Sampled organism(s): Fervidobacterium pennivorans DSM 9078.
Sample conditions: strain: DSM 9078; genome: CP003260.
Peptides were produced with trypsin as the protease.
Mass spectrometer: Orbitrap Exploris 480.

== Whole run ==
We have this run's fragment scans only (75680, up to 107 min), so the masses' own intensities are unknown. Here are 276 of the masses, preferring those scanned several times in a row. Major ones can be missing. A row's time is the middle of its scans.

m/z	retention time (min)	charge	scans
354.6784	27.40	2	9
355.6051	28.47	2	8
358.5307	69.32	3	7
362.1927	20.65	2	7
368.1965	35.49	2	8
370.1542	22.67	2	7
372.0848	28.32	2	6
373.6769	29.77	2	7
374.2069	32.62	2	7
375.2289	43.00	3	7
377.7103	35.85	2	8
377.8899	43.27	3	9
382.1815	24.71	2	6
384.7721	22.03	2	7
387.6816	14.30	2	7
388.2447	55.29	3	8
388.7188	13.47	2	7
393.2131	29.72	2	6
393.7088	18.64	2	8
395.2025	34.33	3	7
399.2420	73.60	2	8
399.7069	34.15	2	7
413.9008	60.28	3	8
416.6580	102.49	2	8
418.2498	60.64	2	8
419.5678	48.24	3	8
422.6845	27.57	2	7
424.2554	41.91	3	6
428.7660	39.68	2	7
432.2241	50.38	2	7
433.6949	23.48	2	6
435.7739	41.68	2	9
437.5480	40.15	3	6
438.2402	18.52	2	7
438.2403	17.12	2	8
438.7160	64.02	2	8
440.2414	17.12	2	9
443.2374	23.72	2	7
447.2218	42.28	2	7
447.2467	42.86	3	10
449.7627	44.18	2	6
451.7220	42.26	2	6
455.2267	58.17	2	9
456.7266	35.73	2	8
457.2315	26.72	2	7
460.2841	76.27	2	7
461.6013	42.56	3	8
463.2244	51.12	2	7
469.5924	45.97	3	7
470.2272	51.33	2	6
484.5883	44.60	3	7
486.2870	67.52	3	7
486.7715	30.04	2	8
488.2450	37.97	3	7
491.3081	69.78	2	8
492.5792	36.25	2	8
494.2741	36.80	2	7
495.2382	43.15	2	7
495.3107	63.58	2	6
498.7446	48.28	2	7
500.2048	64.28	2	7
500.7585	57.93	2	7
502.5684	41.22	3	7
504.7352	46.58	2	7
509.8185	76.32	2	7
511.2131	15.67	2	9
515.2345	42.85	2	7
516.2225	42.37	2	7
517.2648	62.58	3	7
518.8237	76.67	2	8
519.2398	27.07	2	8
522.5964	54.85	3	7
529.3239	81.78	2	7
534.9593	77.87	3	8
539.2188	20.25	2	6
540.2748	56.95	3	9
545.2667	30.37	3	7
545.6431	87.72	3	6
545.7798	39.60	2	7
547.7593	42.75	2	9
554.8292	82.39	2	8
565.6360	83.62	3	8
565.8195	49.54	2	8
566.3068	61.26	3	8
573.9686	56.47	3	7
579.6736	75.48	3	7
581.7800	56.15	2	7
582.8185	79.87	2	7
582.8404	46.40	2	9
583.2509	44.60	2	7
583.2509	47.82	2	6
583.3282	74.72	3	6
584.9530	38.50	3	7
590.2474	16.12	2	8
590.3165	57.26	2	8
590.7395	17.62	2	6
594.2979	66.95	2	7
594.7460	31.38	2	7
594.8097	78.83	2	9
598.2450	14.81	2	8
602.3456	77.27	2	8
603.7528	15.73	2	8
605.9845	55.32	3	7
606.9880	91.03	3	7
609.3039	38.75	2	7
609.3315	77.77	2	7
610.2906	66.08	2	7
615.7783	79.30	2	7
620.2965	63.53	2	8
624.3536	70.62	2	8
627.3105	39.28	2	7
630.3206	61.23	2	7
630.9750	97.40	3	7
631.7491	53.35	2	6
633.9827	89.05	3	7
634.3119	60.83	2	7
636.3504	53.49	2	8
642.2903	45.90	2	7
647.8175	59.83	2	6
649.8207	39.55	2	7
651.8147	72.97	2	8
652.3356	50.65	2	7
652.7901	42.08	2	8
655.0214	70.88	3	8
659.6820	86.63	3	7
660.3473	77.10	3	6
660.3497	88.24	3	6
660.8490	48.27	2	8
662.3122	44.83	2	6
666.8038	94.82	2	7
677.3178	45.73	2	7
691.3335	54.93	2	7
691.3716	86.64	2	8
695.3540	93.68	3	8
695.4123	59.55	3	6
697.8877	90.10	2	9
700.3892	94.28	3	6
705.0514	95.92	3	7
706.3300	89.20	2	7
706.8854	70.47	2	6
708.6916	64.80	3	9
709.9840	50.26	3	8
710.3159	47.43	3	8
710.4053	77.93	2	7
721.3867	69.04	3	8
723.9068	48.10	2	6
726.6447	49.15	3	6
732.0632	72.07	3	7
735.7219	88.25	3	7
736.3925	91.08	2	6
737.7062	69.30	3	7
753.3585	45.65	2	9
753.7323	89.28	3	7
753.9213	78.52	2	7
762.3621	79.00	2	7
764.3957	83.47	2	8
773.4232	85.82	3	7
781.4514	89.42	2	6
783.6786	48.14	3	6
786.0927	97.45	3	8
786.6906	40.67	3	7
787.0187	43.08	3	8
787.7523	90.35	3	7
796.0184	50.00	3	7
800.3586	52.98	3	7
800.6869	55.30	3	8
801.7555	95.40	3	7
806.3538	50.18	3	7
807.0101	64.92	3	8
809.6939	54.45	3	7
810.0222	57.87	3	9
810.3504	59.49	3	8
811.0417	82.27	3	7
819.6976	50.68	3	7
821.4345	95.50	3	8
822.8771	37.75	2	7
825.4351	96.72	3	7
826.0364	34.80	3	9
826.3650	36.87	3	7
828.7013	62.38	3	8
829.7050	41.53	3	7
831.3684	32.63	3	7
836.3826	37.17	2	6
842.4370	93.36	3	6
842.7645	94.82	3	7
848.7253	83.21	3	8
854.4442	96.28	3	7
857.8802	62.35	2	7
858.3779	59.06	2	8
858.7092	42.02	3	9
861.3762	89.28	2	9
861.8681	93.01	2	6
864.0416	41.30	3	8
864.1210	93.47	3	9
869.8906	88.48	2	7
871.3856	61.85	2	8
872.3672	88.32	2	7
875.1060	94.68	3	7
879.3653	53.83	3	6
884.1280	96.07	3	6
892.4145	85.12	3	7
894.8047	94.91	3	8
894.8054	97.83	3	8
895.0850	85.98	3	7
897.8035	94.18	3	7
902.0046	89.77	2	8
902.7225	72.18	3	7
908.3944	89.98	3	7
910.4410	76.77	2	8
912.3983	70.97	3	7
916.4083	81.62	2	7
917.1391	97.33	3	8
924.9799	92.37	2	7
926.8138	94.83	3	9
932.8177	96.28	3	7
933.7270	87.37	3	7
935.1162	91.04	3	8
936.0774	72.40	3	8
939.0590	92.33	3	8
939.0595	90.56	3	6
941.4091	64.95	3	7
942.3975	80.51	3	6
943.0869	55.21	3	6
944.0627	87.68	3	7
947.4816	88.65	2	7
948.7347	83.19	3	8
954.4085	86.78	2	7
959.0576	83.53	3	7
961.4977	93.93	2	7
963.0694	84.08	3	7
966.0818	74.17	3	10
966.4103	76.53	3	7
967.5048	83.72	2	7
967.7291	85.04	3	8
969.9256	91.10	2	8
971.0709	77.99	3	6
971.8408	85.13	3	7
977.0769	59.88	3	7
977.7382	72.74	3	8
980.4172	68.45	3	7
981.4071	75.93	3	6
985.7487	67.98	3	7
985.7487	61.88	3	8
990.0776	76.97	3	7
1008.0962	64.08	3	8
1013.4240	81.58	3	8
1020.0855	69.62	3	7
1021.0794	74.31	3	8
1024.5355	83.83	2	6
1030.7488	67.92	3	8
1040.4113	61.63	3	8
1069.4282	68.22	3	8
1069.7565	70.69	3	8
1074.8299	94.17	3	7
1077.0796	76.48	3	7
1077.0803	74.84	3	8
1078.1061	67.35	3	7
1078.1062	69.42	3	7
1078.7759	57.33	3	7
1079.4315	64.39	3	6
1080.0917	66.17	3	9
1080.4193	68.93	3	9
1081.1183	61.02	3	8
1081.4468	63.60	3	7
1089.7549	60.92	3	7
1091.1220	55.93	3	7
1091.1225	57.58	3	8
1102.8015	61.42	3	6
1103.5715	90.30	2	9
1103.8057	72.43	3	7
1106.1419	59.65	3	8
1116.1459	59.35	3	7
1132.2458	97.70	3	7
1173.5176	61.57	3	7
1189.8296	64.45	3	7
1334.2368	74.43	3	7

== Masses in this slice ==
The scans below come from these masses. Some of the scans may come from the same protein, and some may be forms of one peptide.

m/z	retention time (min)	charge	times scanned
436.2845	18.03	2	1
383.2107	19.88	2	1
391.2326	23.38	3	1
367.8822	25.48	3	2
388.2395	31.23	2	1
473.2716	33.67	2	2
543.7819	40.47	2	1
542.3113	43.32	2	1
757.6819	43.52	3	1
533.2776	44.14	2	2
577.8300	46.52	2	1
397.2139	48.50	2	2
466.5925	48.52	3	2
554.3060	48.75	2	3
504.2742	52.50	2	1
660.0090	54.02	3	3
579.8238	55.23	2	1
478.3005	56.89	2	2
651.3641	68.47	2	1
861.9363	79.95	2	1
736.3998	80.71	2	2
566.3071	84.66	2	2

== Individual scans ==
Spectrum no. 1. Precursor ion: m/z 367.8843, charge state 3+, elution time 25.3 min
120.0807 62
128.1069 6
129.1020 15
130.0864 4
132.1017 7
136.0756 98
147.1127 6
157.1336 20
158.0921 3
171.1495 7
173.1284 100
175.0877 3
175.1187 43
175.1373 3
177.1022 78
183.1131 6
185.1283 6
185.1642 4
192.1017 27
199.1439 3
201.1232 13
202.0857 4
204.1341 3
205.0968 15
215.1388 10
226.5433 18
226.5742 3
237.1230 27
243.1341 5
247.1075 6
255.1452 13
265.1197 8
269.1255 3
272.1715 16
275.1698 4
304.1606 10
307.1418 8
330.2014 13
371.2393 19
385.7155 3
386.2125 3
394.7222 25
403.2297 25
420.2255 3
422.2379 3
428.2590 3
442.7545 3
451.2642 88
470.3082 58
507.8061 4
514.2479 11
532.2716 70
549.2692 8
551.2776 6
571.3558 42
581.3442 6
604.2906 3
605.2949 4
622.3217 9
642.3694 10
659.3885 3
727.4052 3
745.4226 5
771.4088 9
Ions assigned: a2 173.1284 | y7²⁺ 451.2642 | y1 175.1187 | y6²⁺ 394.7222 | y5²⁺ 330.2014 | b2 201.1232 | y5-NH3 642.3694 | y6-NH3 771.4088 | b2-H2O 183.1131 | y8²⁺ 507.8061 | y5 659.3885 | y7-NH3²⁺ 442.7545 | y6-H2O²⁺ 385.7155 | y1-NH3 158.0921 | y6-NH3²⁺ 386.2125
ID: SIIEQTVRR (99%)
Protein: Periplasmic protein involved in polysaccharide export (Ferpe_0100, H9U9R9)

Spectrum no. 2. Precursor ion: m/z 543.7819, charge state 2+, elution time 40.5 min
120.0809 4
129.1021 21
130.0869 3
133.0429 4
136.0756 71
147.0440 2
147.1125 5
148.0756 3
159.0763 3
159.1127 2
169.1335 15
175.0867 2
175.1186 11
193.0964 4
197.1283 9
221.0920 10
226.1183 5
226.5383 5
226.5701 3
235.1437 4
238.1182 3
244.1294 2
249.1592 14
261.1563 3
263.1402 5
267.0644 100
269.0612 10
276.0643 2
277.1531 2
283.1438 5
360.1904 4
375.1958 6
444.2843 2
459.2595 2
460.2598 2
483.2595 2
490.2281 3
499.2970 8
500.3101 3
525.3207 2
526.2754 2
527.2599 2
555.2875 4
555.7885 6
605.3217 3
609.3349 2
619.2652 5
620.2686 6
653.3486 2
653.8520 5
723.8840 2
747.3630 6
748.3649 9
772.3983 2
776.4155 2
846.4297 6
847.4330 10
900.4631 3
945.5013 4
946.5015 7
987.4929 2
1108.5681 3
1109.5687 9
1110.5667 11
Ions assigned: imm. Y 136.0756 | y1 175.1186 | b3-H2O 226.1183 | y8 900.4631 | y9 987.4929 | y5 609.3349 | b3 244.1294 | y6 772.3983 | a2 159.1127
ID: VSGAYTYIGR (75%) / something else (25%)
Protein: Periplasmic protein involved in polysaccharide export (Ferpe_0100, H9U9R9), if the peptide is right

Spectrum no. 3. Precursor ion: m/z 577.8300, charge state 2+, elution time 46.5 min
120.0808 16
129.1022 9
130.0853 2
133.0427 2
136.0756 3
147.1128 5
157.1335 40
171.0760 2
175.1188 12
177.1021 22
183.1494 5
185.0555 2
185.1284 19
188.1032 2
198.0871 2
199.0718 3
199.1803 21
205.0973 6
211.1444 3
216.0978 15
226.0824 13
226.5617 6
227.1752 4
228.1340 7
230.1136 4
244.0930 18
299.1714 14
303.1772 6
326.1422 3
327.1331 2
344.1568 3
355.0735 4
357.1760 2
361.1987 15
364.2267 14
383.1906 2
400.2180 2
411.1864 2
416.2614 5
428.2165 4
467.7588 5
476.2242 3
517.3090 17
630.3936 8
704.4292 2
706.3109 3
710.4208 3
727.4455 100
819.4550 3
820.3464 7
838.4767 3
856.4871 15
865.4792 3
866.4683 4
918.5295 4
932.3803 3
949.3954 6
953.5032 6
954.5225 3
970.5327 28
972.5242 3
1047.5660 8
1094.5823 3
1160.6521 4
Ions assigned: y6 727.4455 | a2 157.1335 | y8 970.5327 | b2 185.1284 | int. NE 244.0930 | y4 517.3090 | int. NE-CO 216.0978 | y7 856.4871 | b3 299.1714 | y6²⁺ 364.2267 | int. NE-H2O 226.0824 | y1 175.1188 | y5 630.3936 | int. LN 228.1340 | y8-NH3 953.5032 | y2 303.1772 | int. PI-CO 183.1494 | y3 416.2614 | b4 428.2165 | y6-NH3 710.4208 | int. PI 211.1444 | y7-H2O 838.4767 | a4 400.2180 | b4-NH3 411.1864 | int. LNE 357.1760
ID: ALNEPITIQR (99%)
Protein: Periplasmic protein involved in polysaccharide export (Ferpe_0100, H9U9R9)

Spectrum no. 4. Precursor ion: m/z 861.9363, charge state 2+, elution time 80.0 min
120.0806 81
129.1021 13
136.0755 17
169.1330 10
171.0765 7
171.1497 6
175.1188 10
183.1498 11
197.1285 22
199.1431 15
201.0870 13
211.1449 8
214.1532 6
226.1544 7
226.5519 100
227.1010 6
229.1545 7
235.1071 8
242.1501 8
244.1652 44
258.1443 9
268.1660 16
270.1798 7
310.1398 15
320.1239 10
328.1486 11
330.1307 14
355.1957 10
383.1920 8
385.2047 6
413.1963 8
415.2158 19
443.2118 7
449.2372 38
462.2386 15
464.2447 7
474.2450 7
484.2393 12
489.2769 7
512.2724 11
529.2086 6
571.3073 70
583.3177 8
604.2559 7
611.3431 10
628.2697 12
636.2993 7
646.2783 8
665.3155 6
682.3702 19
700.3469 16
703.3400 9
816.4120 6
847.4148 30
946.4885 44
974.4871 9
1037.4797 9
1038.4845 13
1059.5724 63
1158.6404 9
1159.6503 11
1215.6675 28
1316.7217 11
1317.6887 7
Ions assigned: imm. F 120.0806 | y5 571.3073 | y9 1059.5724 | y2 244.1652 | y8 946.4885 | y7 847.4148 | y11 1215.6675 | y6 700.3469 | int. EPT-H2O 310.1398 | y1-H2O 129.1021 | y10 M+1 1159.6503 | int. EPT 328.1486 | y12 1316.7217 | y3-H2O 355.1957 | b3 320.1239 | y10 1158.6404 | int. TGV 258.1443 | int. FS 235.1071 | b7-H2O 646.2783 | y2-H2O 226.1544 | int. GVI 270.1798 | int. EP 227.1010
ID: GDFSTGVIVFEPTEPK (99%)
Protein: Periplasmic protein involved in polysaccharide export (Ferpe_0100, H9U9R9)

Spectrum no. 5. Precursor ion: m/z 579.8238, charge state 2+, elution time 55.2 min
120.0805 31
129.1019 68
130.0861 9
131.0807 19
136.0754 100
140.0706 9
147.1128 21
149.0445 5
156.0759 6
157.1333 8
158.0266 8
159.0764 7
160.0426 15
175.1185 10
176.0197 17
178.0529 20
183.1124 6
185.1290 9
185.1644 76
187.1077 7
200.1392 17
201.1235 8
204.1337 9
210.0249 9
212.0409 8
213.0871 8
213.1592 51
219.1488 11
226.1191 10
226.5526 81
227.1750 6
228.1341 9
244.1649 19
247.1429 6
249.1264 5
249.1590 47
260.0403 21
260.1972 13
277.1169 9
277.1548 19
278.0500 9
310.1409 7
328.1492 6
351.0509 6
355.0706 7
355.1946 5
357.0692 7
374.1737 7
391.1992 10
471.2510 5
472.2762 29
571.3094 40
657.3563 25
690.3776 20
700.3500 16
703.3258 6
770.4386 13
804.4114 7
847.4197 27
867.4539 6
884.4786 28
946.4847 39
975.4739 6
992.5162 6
Against scan 4, the neutral mass is about 564.22 Da lighter. Shared peaks include that scan's y2, y5, y6, y7 and y8.
Ions assigned: a2 185.1644 | y1-H2O 129.1019 | b2 213.1592 | y5 571.3094 | y8 946.4847 | imm. F 120.0805 | y7 847.4197 | y1 147.1128 | y2 244.1649 | y5-H2O²⁺ 277.1548 | y6 700.3500 | y1-NH3 130.0861 | int. EPT-H2O 310.1409 | int. EPT 328.1492 | y3-H2O 355.1946
ID: VIVFEPTEPK (99%)
Protein: Periplasmic protein involved in polysaccharide export (Ferpe_0100, H9U9R9)

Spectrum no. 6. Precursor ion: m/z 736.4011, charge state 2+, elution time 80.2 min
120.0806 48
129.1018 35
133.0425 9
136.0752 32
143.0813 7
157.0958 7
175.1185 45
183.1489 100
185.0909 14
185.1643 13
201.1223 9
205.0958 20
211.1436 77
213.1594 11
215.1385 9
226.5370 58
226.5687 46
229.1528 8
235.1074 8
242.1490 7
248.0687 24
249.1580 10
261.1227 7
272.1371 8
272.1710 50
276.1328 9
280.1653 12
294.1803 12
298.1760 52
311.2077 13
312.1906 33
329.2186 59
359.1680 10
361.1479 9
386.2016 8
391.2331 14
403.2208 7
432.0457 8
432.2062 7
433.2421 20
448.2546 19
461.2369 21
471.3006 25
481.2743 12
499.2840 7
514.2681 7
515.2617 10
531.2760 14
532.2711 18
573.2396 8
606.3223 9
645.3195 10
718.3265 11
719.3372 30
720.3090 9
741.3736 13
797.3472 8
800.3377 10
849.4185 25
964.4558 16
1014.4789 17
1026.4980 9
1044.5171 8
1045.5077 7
Ions assigned: no assignments
ID: unidentified

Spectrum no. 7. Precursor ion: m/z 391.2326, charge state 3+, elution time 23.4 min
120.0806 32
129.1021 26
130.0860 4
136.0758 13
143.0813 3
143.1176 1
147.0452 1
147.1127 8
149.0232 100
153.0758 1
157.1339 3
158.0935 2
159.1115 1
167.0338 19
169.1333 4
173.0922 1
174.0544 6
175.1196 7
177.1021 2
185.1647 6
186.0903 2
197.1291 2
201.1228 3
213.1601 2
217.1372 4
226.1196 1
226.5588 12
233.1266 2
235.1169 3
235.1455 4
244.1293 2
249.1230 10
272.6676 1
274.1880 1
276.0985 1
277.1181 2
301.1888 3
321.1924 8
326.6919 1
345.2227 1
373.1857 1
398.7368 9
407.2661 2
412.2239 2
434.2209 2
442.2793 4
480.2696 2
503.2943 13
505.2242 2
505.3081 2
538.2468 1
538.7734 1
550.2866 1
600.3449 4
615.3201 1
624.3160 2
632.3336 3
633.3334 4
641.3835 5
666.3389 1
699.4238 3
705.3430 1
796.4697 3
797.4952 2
Ions assigned: y1-H2O 129.1021 | imm. Y 136.0758 | y8²⁺ 398.7368 | y1 147.1127 | a2 185.1647 | y6 600.3449 | y1-NH3 130.0860 | y8 796.4697 | y7 699.4238 | y3 301.1888 | y9²⁺ 480.2696 | b2 213.1601
ID: IVYPVGKNPGK (85%) / something else (15%)
Protein: PrcB C-terminal domain-containing protein (Ferpe_1565, H9UDN9)

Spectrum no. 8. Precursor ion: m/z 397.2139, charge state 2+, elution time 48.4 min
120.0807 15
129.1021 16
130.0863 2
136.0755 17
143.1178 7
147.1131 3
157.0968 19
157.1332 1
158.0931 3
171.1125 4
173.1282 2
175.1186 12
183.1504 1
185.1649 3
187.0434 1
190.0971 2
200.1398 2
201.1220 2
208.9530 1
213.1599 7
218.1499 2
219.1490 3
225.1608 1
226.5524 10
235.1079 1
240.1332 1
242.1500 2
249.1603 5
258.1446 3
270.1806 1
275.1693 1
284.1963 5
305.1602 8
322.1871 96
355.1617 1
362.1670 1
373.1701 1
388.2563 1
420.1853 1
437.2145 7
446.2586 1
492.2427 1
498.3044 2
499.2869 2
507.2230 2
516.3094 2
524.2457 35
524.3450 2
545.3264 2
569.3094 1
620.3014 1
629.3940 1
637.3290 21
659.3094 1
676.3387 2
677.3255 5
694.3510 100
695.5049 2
Ions assigned: y6 694.3510 | y2 322.1871 | y4 524.2457 | y5 637.3290 | b2 157.0968 | a2 129.1021 | imm. F 120.0807 | y1 175.1186 | y2-NH3 305.1602 | y3 437.2145 | int. GL-CO 143.1178 | y6-NH3 677.3255 | int. GL 171.1125 | int. GLS 258.1446 | y1-NH3 158.0931 | y4-NH3 507.2230 | int. LS-CO 173.1282 | y6-H2O 676.3387 | int. LS 201.1220 | y3-NH3 420.1853 | b3 270.1806 | int. GLS-H2O 240.1332 | y5-NH3 620.3014 | int. GLSD 373.1701
ID: VGLSDFR (99%)
Protein: Periplasmic protein involved in polysaccharide export (Ferpe_0100, H9U9R9)

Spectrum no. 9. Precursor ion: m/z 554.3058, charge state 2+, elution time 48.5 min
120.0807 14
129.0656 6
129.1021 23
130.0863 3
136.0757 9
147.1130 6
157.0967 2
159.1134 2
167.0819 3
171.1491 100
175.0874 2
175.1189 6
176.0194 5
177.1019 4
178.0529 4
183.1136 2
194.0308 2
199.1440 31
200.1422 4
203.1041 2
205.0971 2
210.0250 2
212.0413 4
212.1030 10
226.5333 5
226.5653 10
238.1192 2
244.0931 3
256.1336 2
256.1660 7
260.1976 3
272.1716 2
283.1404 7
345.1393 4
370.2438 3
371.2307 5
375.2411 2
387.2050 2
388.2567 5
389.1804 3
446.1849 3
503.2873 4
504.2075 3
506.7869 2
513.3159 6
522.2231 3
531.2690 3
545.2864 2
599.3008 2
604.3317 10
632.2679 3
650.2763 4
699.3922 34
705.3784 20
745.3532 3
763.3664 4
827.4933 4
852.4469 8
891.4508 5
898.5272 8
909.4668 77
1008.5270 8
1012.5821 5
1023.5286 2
Ions assigned: a2 171.1491 | y8 909.4668 | b2 199.1440 | y1-H2O 129.1021 | y6 705.3784 | imm. F 120.0807 | y5 604.3317 | y7 852.4469 | b3 256.1660 | y1 147.1130 | y3 388.2567 | y3-NH3 371.2307 | y8-H2O 891.4508 | int. GF-CO 177.1019 | y4 503.2873 | int. TDQ 345.1393 | y3-H2O 370.2438 | int. DQ 244.0931 | y1-NH3 130.0863 | y2 260.1976 | int. VG 157.0967 | int. GF 205.0971 | int. TT 203.1041
ID: VVGFTTDQIK (99%)
Protein: Periplasmic protein involved in polysaccharide export (Ferpe_0100, H9U9R9)

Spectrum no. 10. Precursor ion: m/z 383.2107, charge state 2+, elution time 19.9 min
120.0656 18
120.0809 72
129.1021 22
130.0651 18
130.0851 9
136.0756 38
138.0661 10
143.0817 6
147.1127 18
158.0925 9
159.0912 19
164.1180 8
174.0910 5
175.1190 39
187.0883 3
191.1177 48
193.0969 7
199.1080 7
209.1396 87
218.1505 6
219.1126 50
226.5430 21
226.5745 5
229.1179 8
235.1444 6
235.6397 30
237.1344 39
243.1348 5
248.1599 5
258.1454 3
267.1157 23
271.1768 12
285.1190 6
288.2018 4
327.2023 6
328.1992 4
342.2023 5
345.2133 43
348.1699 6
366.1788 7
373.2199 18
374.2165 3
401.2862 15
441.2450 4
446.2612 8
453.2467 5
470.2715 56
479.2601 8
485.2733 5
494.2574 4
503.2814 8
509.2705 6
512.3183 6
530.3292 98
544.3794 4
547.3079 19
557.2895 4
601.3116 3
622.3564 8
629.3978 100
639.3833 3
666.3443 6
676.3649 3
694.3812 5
Ions assigned: imm. F 120.0809 | b2 219.1126 | a2 191.1177 | y3 345.2133 | y1-H2O 129.1021 | y5 547.3079 | y1 147.1127 | y1-NH3 130.0851 | y4 446.2612 | y3-H2O 327.2023 | y2 248.1599 | y6 694.3812 | y6-H2O 676.3649
ID: AFTTPTK (99%)
Protein: PrcB C-terminal domain-containing protein (Ferpe_1565, H9UDN9)

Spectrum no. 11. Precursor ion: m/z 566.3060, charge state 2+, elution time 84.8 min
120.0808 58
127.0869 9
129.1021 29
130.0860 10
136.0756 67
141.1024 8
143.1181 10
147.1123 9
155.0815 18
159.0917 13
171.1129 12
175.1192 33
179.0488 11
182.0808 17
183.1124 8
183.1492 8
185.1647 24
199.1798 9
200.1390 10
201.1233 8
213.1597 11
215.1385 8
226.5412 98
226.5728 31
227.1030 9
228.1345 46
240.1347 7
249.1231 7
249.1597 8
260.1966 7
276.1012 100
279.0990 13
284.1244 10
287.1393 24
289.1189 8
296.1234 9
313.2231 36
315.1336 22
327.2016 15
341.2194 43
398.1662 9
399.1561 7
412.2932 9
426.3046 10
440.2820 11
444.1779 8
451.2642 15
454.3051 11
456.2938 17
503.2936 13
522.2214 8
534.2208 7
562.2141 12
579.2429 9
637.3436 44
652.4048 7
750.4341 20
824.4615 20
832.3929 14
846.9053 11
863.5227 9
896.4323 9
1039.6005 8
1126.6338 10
Ions assigned: imm. Y 136.0756 | b3 228.1345 | b4 341.2194 | a4 313.2231 | y1 182.0808 | y2-NH3 279.0990 | y5-NH3 562.2141 | b2 171.1129 | b5 454.3051 | int. GPE 284.1244 | a3 200.1390 | a2 143.1181 | y5 579.2429 | int. GPEN 398.1662 | y2 296.1234 | y4 522.2214
ID: LGGLIVGPENY (99%)
Protein: Periplasmic protein involved in polysaccharide export (Ferpe_0100, H9U9R9)

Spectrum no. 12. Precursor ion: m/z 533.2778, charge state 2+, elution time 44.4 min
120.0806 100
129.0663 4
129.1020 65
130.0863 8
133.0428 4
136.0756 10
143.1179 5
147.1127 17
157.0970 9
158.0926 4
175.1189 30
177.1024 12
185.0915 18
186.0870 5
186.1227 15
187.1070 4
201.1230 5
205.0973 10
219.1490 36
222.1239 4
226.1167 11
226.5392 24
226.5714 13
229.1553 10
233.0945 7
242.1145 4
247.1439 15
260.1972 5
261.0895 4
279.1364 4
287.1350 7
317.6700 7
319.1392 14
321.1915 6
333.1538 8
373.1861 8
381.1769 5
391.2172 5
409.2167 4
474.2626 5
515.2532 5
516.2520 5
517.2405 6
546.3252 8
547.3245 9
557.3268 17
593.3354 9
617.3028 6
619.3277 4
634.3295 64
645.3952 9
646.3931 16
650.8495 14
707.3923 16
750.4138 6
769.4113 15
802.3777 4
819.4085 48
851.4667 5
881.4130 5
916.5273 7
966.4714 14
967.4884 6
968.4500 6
Ions assigned: imm. F 120.0806 | y5 634.3295 | y7 819.4085 | a2 219.1490 | y1 175.1189 | b2 247.1439 | y8 966.4714 | int. FG-CO 177.1024 | int. QP 226.1167 | int. FG 205.0973 | int. FGQ 333.1538 | y6-NH3²⁺ 373.1861 | y5²⁺ 317.6700 | y5-NH3 617.3028 | int. GQ 186.0870 | y3 409.2167 | y1-NH3 158.0926 | y7-NH3 802.3777
ID: VFGQPQFSR (99%)
Protein: Periplasmic protein involved in polysaccharide export (Ferpe_0100, H9U9R9)

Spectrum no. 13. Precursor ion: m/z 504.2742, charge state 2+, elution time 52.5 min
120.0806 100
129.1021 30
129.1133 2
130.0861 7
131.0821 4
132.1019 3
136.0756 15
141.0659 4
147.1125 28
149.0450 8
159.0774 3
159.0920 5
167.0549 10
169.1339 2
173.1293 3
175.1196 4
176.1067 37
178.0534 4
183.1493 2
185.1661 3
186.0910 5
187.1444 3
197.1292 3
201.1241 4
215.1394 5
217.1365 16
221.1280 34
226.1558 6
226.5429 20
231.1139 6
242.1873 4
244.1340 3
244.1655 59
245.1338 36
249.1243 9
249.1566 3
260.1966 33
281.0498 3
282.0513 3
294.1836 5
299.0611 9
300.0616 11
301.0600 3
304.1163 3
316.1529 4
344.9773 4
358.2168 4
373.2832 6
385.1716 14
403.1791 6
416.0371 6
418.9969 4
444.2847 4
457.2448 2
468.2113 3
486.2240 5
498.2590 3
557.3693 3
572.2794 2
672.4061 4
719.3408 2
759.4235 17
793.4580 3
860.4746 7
Ions assigned: imm. F 120.0806 | y2 244.1655 | a2 221.1280 | y1-H2O 129.1021 | y1 147.1125 | y7 759.4235 | b2 249.1243 | y1-NH3 130.0861 | y8 860.4746 | b2-H2O 231.1139 | y2-H2O 226.1558 | int. IS 201.1241 | int. SDI 316.1529 | y6 672.4061 | y4 444.2847 | y5 557.3693 | int. TSD 304.1163 | int. IS-CO 173.1293
ID: FTSDISIPK (99%)
Protein: Periplasmic protein involved in polysaccharide export (Ferpe_0100, H9U9R9)

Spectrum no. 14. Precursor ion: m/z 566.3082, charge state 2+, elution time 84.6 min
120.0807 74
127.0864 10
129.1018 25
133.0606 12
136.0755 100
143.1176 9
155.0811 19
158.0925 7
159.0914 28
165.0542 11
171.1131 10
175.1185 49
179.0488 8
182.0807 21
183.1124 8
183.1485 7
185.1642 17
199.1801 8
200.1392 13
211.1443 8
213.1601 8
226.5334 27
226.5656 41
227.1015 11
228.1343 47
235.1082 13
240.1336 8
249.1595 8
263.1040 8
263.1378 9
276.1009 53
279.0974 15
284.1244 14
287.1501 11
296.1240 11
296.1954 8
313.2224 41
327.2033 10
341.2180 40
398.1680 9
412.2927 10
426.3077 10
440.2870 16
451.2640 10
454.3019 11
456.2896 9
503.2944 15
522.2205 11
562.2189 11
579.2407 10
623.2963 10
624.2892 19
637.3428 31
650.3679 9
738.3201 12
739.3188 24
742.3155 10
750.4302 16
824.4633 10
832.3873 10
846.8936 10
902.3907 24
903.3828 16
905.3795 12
The same precursor as scan 11 and at about the same time. The peaks in common include that scan's b2, b3, b4, b5, y1, y2, y4 and y5.
Ions assigned: imm. Y 136.0755 | b3 228.1343 | a4 313.2224 | b4 341.2180 | y1 182.0807 | y2-NH3 279.0974 | int. GPE 284.1244 | a3 200.1392 | y4 522.2205 | y2 296.1240 | y5-NH3 562.2189 | b5 454.3019 | a5 426.3077 | y5 579.2407 | b2 171.1131 | a2 143.1176 | int. GPEN 398.1680
ID: LGGLIVGPENY (99%)
Protein: Periplasmic protein involved in polysaccharide export (Ferpe_0100, H9U9R9)

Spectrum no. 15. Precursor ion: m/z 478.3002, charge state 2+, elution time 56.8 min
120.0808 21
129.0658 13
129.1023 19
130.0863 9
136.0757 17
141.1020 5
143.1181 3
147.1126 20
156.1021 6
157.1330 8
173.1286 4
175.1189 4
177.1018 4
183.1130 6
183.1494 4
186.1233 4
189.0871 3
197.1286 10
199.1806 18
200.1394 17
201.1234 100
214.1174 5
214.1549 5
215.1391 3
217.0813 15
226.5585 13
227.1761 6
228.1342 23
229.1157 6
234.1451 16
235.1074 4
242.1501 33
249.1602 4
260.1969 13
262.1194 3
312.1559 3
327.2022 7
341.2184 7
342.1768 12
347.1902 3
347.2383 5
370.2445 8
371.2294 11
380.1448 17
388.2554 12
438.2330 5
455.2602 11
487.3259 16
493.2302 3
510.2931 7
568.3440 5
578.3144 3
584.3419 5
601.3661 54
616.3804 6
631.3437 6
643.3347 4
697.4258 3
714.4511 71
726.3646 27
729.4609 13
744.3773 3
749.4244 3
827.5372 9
Ions assigned: y6 714.4511 | y5 601.3661 | b3 242.1501 | y1 147.1126 | y1-H2O 129.1023 | y4 487.3259 | y2 260.1969 | b2 129.0658 | int. NVQ 342.1768 | y3 388.2554 | y3-NH3 371.2294 | int. LNVQ 455.2602 | y7 827.5372 | y1-NH3 130.0863 | y3-H2O 370.2445 | int. LNV 327.2022 | int. ILN 341.2184 | y5-NH3 584.3419 | b6 568.3440 | a3 214.1549 | y6-NH3 697.4258
ID: GAILNVQLK (99%)
Protein: Periplasmic protein involved in polysaccharide export (Ferpe_0100, H9U9R9)

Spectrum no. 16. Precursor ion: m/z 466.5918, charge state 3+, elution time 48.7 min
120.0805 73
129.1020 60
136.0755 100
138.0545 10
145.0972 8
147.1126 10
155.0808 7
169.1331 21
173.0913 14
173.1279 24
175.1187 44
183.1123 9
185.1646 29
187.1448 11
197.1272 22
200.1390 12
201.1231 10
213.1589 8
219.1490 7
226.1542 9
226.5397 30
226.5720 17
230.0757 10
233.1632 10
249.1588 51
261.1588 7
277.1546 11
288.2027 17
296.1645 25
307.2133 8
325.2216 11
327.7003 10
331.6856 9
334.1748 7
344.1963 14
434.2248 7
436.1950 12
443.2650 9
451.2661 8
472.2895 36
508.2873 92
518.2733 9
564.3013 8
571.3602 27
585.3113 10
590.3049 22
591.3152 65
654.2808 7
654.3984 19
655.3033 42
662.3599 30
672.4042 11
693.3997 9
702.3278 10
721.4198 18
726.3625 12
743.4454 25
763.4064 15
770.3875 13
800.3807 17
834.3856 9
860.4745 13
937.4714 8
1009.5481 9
Ions assigned: imm. Y 136.0755 | y4 508.2873 | imm. F 120.0805 | y1 175.1187 | b4 472.2895 | y6-CH4SO 662.3599 | b5 571.3602 | b7 743.4454 | b6-H2O 654.3984 | y2 288.2027 | y7-CH4SO 763.4064 | int. PVF 344.1963 | y6 726.3625 | b3 325.2216 | b6 672.4042 | b6-H2O²⁺ 327.7003 | b2 226.1542 | y9-CH4SO 1009.5481 | int. PVFV 443.2650 | b3-H2O 307.2133 | y3 451.2661 | int. GYI 334.1748
ID: KPVFVTAM(ox)GYIR (99%)
Protein: Periplasmic protein involved in polysaccharide export (Ferpe_0100, H9U9R9)

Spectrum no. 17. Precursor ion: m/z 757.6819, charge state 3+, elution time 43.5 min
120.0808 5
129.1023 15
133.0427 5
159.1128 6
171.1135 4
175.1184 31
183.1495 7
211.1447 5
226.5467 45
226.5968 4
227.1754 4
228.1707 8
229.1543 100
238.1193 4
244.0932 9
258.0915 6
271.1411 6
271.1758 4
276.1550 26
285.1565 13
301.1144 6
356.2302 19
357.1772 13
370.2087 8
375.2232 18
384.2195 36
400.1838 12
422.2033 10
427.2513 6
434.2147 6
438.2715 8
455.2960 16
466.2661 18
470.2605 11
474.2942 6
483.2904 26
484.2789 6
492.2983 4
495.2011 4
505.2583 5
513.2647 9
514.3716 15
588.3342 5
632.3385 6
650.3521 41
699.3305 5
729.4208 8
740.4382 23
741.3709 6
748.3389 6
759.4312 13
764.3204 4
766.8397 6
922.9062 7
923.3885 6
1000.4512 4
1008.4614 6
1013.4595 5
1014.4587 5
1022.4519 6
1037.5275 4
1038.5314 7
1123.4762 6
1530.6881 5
Ions assigned: no assignments
ID: unknown

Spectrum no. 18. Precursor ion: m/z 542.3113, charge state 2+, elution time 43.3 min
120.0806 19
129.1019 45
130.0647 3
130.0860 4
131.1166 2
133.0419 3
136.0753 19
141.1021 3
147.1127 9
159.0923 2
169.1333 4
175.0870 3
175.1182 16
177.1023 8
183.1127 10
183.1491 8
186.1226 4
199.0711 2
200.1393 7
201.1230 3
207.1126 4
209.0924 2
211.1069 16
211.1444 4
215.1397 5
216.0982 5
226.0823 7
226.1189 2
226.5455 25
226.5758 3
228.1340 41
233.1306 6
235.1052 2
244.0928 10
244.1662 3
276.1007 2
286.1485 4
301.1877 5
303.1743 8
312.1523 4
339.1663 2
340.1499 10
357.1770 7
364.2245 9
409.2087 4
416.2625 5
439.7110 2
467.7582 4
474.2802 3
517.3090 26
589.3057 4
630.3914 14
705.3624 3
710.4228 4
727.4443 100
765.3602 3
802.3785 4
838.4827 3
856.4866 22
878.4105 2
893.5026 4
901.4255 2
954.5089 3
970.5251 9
Relative to scan 3, this peptide measures about 71.04 Da lighter. The peaks in common include scan 3's y2, y3, y4, y5, y6, y6²⁺, y7 and y8. Moved by the same mass: scan 3's b3 to 228.1340 (b2 here), b4 to 357.1770 (b3 here).
Ions assigned: y6 727.4443 | b2 228.1340 | y4 517.3090 | y7 856.4866 | b2-NH3 211.1069 | y1 175.1182 | y5 630.3914 | int. NE 244.0928 | b3-NH3 340.1499 | y6²⁺ 364.2245 | y8 970.5251 | y2 303.1743 | int. PI-CO 183.1491 | a2 200.1393 | b3 357.1770 | int. NE-H2O 226.0823 | y3 416.2625 | int. NE-CO 216.0982 | int. IT 215.1397 | y2-NH3 286.1485 | y6-NH3 710.4228 | int. PI 211.1444 | y7-H2O 838.4827 | b3-H2O 339.1663
ID: LNEPITIQR (99%)
Protein: Periplasmic protein involved in polysaccharide export (Ferpe_0100, H9U9R9)

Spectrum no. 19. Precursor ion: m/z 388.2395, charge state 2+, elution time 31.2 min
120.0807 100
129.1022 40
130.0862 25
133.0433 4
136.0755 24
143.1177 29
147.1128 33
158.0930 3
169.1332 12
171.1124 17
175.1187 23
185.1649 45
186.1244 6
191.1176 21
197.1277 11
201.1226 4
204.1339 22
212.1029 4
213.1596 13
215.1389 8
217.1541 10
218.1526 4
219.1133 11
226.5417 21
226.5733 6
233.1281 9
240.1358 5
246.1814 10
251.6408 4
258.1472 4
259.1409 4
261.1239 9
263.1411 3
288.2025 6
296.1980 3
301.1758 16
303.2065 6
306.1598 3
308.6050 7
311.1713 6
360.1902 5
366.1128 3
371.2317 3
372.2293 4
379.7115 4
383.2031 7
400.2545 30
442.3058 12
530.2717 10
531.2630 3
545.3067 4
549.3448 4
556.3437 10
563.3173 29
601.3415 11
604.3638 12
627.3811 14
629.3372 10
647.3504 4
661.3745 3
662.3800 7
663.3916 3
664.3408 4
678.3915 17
Relative to scan 7, the neutral mass is about 396.21 Da lighter. Shared peaks include scan 7's b2 and y1. Moved by the same mass: scan 7's y6 to 204.1339 (y2 here), y8 to 400.2545 (y4 here).
Ions assigned: a2 185.1649 | y1-H2O 129.1022 | y1 147.1128 | y4 400.2545 | y5 563.3173 | y1-NH3 130.0862 | imm. Y 136.0755 | y2 204.1339 | b2 213.1596 | y6 662.3800 | y2-H2O 186.1244 | int. VYP 360.1902
ID: IVYPVGK (99%)
Protein: PrcB C-terminal domain-containing protein (Ferpe_1565, H9UDN9)

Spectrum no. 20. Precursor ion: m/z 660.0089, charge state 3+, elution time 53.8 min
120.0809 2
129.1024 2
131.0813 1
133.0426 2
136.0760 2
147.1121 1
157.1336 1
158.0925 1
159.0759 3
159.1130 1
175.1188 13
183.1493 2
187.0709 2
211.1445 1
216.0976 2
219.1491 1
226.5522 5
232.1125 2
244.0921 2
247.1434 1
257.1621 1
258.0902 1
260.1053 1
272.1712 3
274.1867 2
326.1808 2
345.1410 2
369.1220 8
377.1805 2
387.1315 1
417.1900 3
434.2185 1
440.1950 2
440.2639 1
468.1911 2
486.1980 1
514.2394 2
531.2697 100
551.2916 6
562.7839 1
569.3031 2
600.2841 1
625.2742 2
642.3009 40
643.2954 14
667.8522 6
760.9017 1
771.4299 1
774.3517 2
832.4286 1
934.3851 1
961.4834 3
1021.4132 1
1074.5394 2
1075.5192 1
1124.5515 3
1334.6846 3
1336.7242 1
Ions assigned: y12²⁺ 667.8522 | y12 1334.6846 | y9 961.4834 | y10 1124.5515 | b2 159.0759 | b4 345.1410 | b3 216.0976 | y1-H2O 129.1024 | b11 1074.5394 | imm. Y 136.0760 | a2 131.0813 | y10²⁺ 562.7839 | y7-H2O 771.4299 | y1 147.1121 | y14²⁺ 760.9017
ID: TGGEISVPIYGDKESANIK (90%)
Protein: PrcB C-terminal domain-containing protein (Ferpe_1565, H9UDN9)

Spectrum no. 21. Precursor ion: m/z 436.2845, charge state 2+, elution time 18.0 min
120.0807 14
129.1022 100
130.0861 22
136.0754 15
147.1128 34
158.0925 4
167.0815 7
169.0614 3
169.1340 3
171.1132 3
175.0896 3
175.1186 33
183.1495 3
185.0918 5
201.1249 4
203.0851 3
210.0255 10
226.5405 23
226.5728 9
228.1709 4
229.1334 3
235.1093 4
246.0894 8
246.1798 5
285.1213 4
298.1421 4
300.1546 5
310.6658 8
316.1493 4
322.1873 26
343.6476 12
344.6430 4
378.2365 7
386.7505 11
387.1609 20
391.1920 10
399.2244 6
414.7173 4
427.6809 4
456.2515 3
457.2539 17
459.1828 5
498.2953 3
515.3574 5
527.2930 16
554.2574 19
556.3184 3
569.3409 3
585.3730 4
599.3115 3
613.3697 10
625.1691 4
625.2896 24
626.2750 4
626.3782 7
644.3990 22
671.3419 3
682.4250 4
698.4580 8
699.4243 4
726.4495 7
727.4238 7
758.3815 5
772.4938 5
Ions assigned: no assignments
ID: no reliable match

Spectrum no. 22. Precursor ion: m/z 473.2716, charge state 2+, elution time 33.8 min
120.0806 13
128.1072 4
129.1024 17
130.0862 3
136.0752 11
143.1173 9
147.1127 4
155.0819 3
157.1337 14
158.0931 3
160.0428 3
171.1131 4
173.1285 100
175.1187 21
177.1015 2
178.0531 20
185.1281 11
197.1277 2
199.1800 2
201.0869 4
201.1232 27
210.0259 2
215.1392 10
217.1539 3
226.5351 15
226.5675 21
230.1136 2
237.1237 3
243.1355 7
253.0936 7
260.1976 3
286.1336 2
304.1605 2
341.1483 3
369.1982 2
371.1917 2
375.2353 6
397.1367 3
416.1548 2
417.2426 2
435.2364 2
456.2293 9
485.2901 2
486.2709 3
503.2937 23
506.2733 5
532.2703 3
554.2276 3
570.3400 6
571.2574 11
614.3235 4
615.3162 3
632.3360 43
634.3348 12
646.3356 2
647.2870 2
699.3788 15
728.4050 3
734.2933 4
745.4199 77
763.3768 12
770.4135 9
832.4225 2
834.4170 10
Compared with scan 1, the neutral mass is about 156.10 Da lighter. Recurring here: that scan's b2 and y1. Moved by the same mass: that scan's y5 to 503.2937 (y4 here).
Ions assigned: a2 173.1285 | y6 745.4199 | y5 632.3360 | b2 201.1232 | y4 503.2937 | y1 175.1187 | int. IE-CO 215.1392 | int. IE 243.1355 | y3 375.2353 | y5-H2O 614.3235 | y1-NH3 158.0931 | y4-NH3 486.2709 | int. QT 230.1136
ID: SIIEQTVR (90%)
Protein: Periplasmic protein involved in polysaccharide export (Ferpe_0100, H9U9R9)
Probably co-isolated: IAEGAAM(ox)IR (2+), giving b2 185.1281 | b4 371.1917 | y3 435.2364 | y4 506.2733 | y6 634.3348 | y7 763.3768 | y8 834.4170

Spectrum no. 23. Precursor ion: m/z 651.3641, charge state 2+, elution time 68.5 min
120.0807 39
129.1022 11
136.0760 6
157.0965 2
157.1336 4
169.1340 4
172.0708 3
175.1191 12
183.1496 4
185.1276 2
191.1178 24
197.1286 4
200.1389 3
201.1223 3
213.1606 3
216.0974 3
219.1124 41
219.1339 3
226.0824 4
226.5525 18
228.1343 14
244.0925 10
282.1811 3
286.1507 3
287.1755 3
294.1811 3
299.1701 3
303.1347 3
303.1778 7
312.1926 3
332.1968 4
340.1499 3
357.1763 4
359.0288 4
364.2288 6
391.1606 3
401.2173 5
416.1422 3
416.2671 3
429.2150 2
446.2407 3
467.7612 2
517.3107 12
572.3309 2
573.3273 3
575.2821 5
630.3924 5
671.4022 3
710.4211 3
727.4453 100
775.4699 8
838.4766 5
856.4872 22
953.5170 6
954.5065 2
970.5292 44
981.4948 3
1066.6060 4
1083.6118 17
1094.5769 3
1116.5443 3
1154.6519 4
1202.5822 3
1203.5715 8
Compared with scan 3, this peptide measures about 147.07 Da heavier. Recurring here: scan 3's y1, y2, y4, y5, y6, y6²⁺, y7 and y8. Moved by the same mass: scan 3's b2 to 332.1968 (b3 here), b3 to 446.2407 (b4 here), b4 to 575.2821 (b5 here).
Ions assigned: y6 727.4453 | y8 970.5292 | b2 219.1124 | imm. F 120.0807 | a2 191.1178 | y7 856.4872 | y9 1083.6118 | int. LN 228.1343 | y1 175.1191 | y4 517.3107 | int. NE 244.0925 | y2 303.1778 | y6²⁺ 364.2288 | y5 630.3924 | b5 575.2821 | y7-H2O 838.4766 | b3 332.1968 | int. AL-CO 157.1336 | int. NE-H2O 226.0824 | int. LNE 357.1763 | y10 1154.6519 | int. NE-CO 216.0974 | y6-NH3 710.4211 | int. ALN 299.1701 | int. LN-CO 200.1389 | y2-NH3 286.1507 | b4 446.2407 | int. PIT-H2O 294.1811 | int. PIT 312.1926 | b4-NH3 429.2150 | int. AL 185.1276
ID: FALNEPITIQR (99%)
Protein: Periplasmic protein involved in polysaccharide export (Ferpe_0100, H9U9R9)

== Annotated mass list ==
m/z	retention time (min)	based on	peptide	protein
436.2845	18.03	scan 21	no label	-
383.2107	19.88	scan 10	AFTTPTK	PrcB C-terminal domain-containing protein (H9UDN9)
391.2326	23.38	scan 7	IVYPVGKNPGK	PrcB C-terminal domain-containing protein (H9UDN9)
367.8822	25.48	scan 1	SIIEQTVRR	Periplasmic protein involved in polysaccharide export (H9U9R9)
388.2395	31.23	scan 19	IVYPVGK	PrcB C-terminal domain-containing protein (H9UDN9)
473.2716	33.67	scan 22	SIIEQTVR	Periplasmic protein involved in polysaccharide export (H9U9R9)
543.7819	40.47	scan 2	VSGAYTYIGR (uncertain)	Periplasmic protein involved in polysaccharide export (H9U9R9), if the peptide is right
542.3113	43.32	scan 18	LNEPITIQR	Periplasmic protein involved in polysaccharide export (H9U9R9)
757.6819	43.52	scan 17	no label	-
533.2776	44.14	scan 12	VFGQPQFSR	Periplasmic protein involved in polysaccharide export (H9U9R9)
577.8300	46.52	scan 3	ALNEPITIQR	Periplasmic protein involved in polysaccharide export (H9U9R9)
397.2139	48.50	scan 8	VGLSDFR	Periplasmic protein involved in polysaccharide export (H9U9R9)
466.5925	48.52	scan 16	KPVFVTAM(ox)GYIR	Periplasmic protein involved in polysaccharide export (H9U9R9)
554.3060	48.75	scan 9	VVGFTTDQIK	Periplasmic protein involved in polysaccharide export (H9U9R9)
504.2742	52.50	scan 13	FTSDISIPK	Periplasmic protein involved in polysaccharide export (H9U9R9)
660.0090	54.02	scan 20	TGGEISVPIYGDKESANIK	PrcB C-terminal domain-containing protein (H9UDN9)
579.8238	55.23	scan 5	VIVFEPTEPK	Periplasmic protein involved in polysaccharide export (H9U9R9)
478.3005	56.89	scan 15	GAILNVQLK	Periplasmic protein involved in polysaccharide export (H9U9R9)
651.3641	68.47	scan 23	FALNEPITIQR	Periplasmic protein involved in polysaccharide export (H9U9R9)
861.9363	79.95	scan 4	GDFSTGVIVFEPTEPK	Periplasmic protein involved in polysaccharide export (H9U9R9)
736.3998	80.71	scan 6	no label	-
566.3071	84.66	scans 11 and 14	LGGLIVGPENY	Periplasmic protein involved in polysaccharide export (H9U9R9)

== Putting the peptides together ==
- Scans 1, 3, 4, 5, 8, 9, 11, 12, 13, 14, 15, 16, 18, 22 and 23: 14 peptides of Periplasmic protein involved in polysaccharide export (Ferpe_0100, H9U9R9). These scans cover residues 32-40, 60-78, 349-364, 740-750, 755-761, 775-804 and 826-836 of its 1148 residues. Scan 2 may belong here too.
- Scans 7, 10, 19 and 20: 4 peptides of PrcB C-terminal domain-containing protein (Ferpe_1565, H9UDN9). These scans cover residues 145-163, 210-220 and 239-245 of its 276 residues.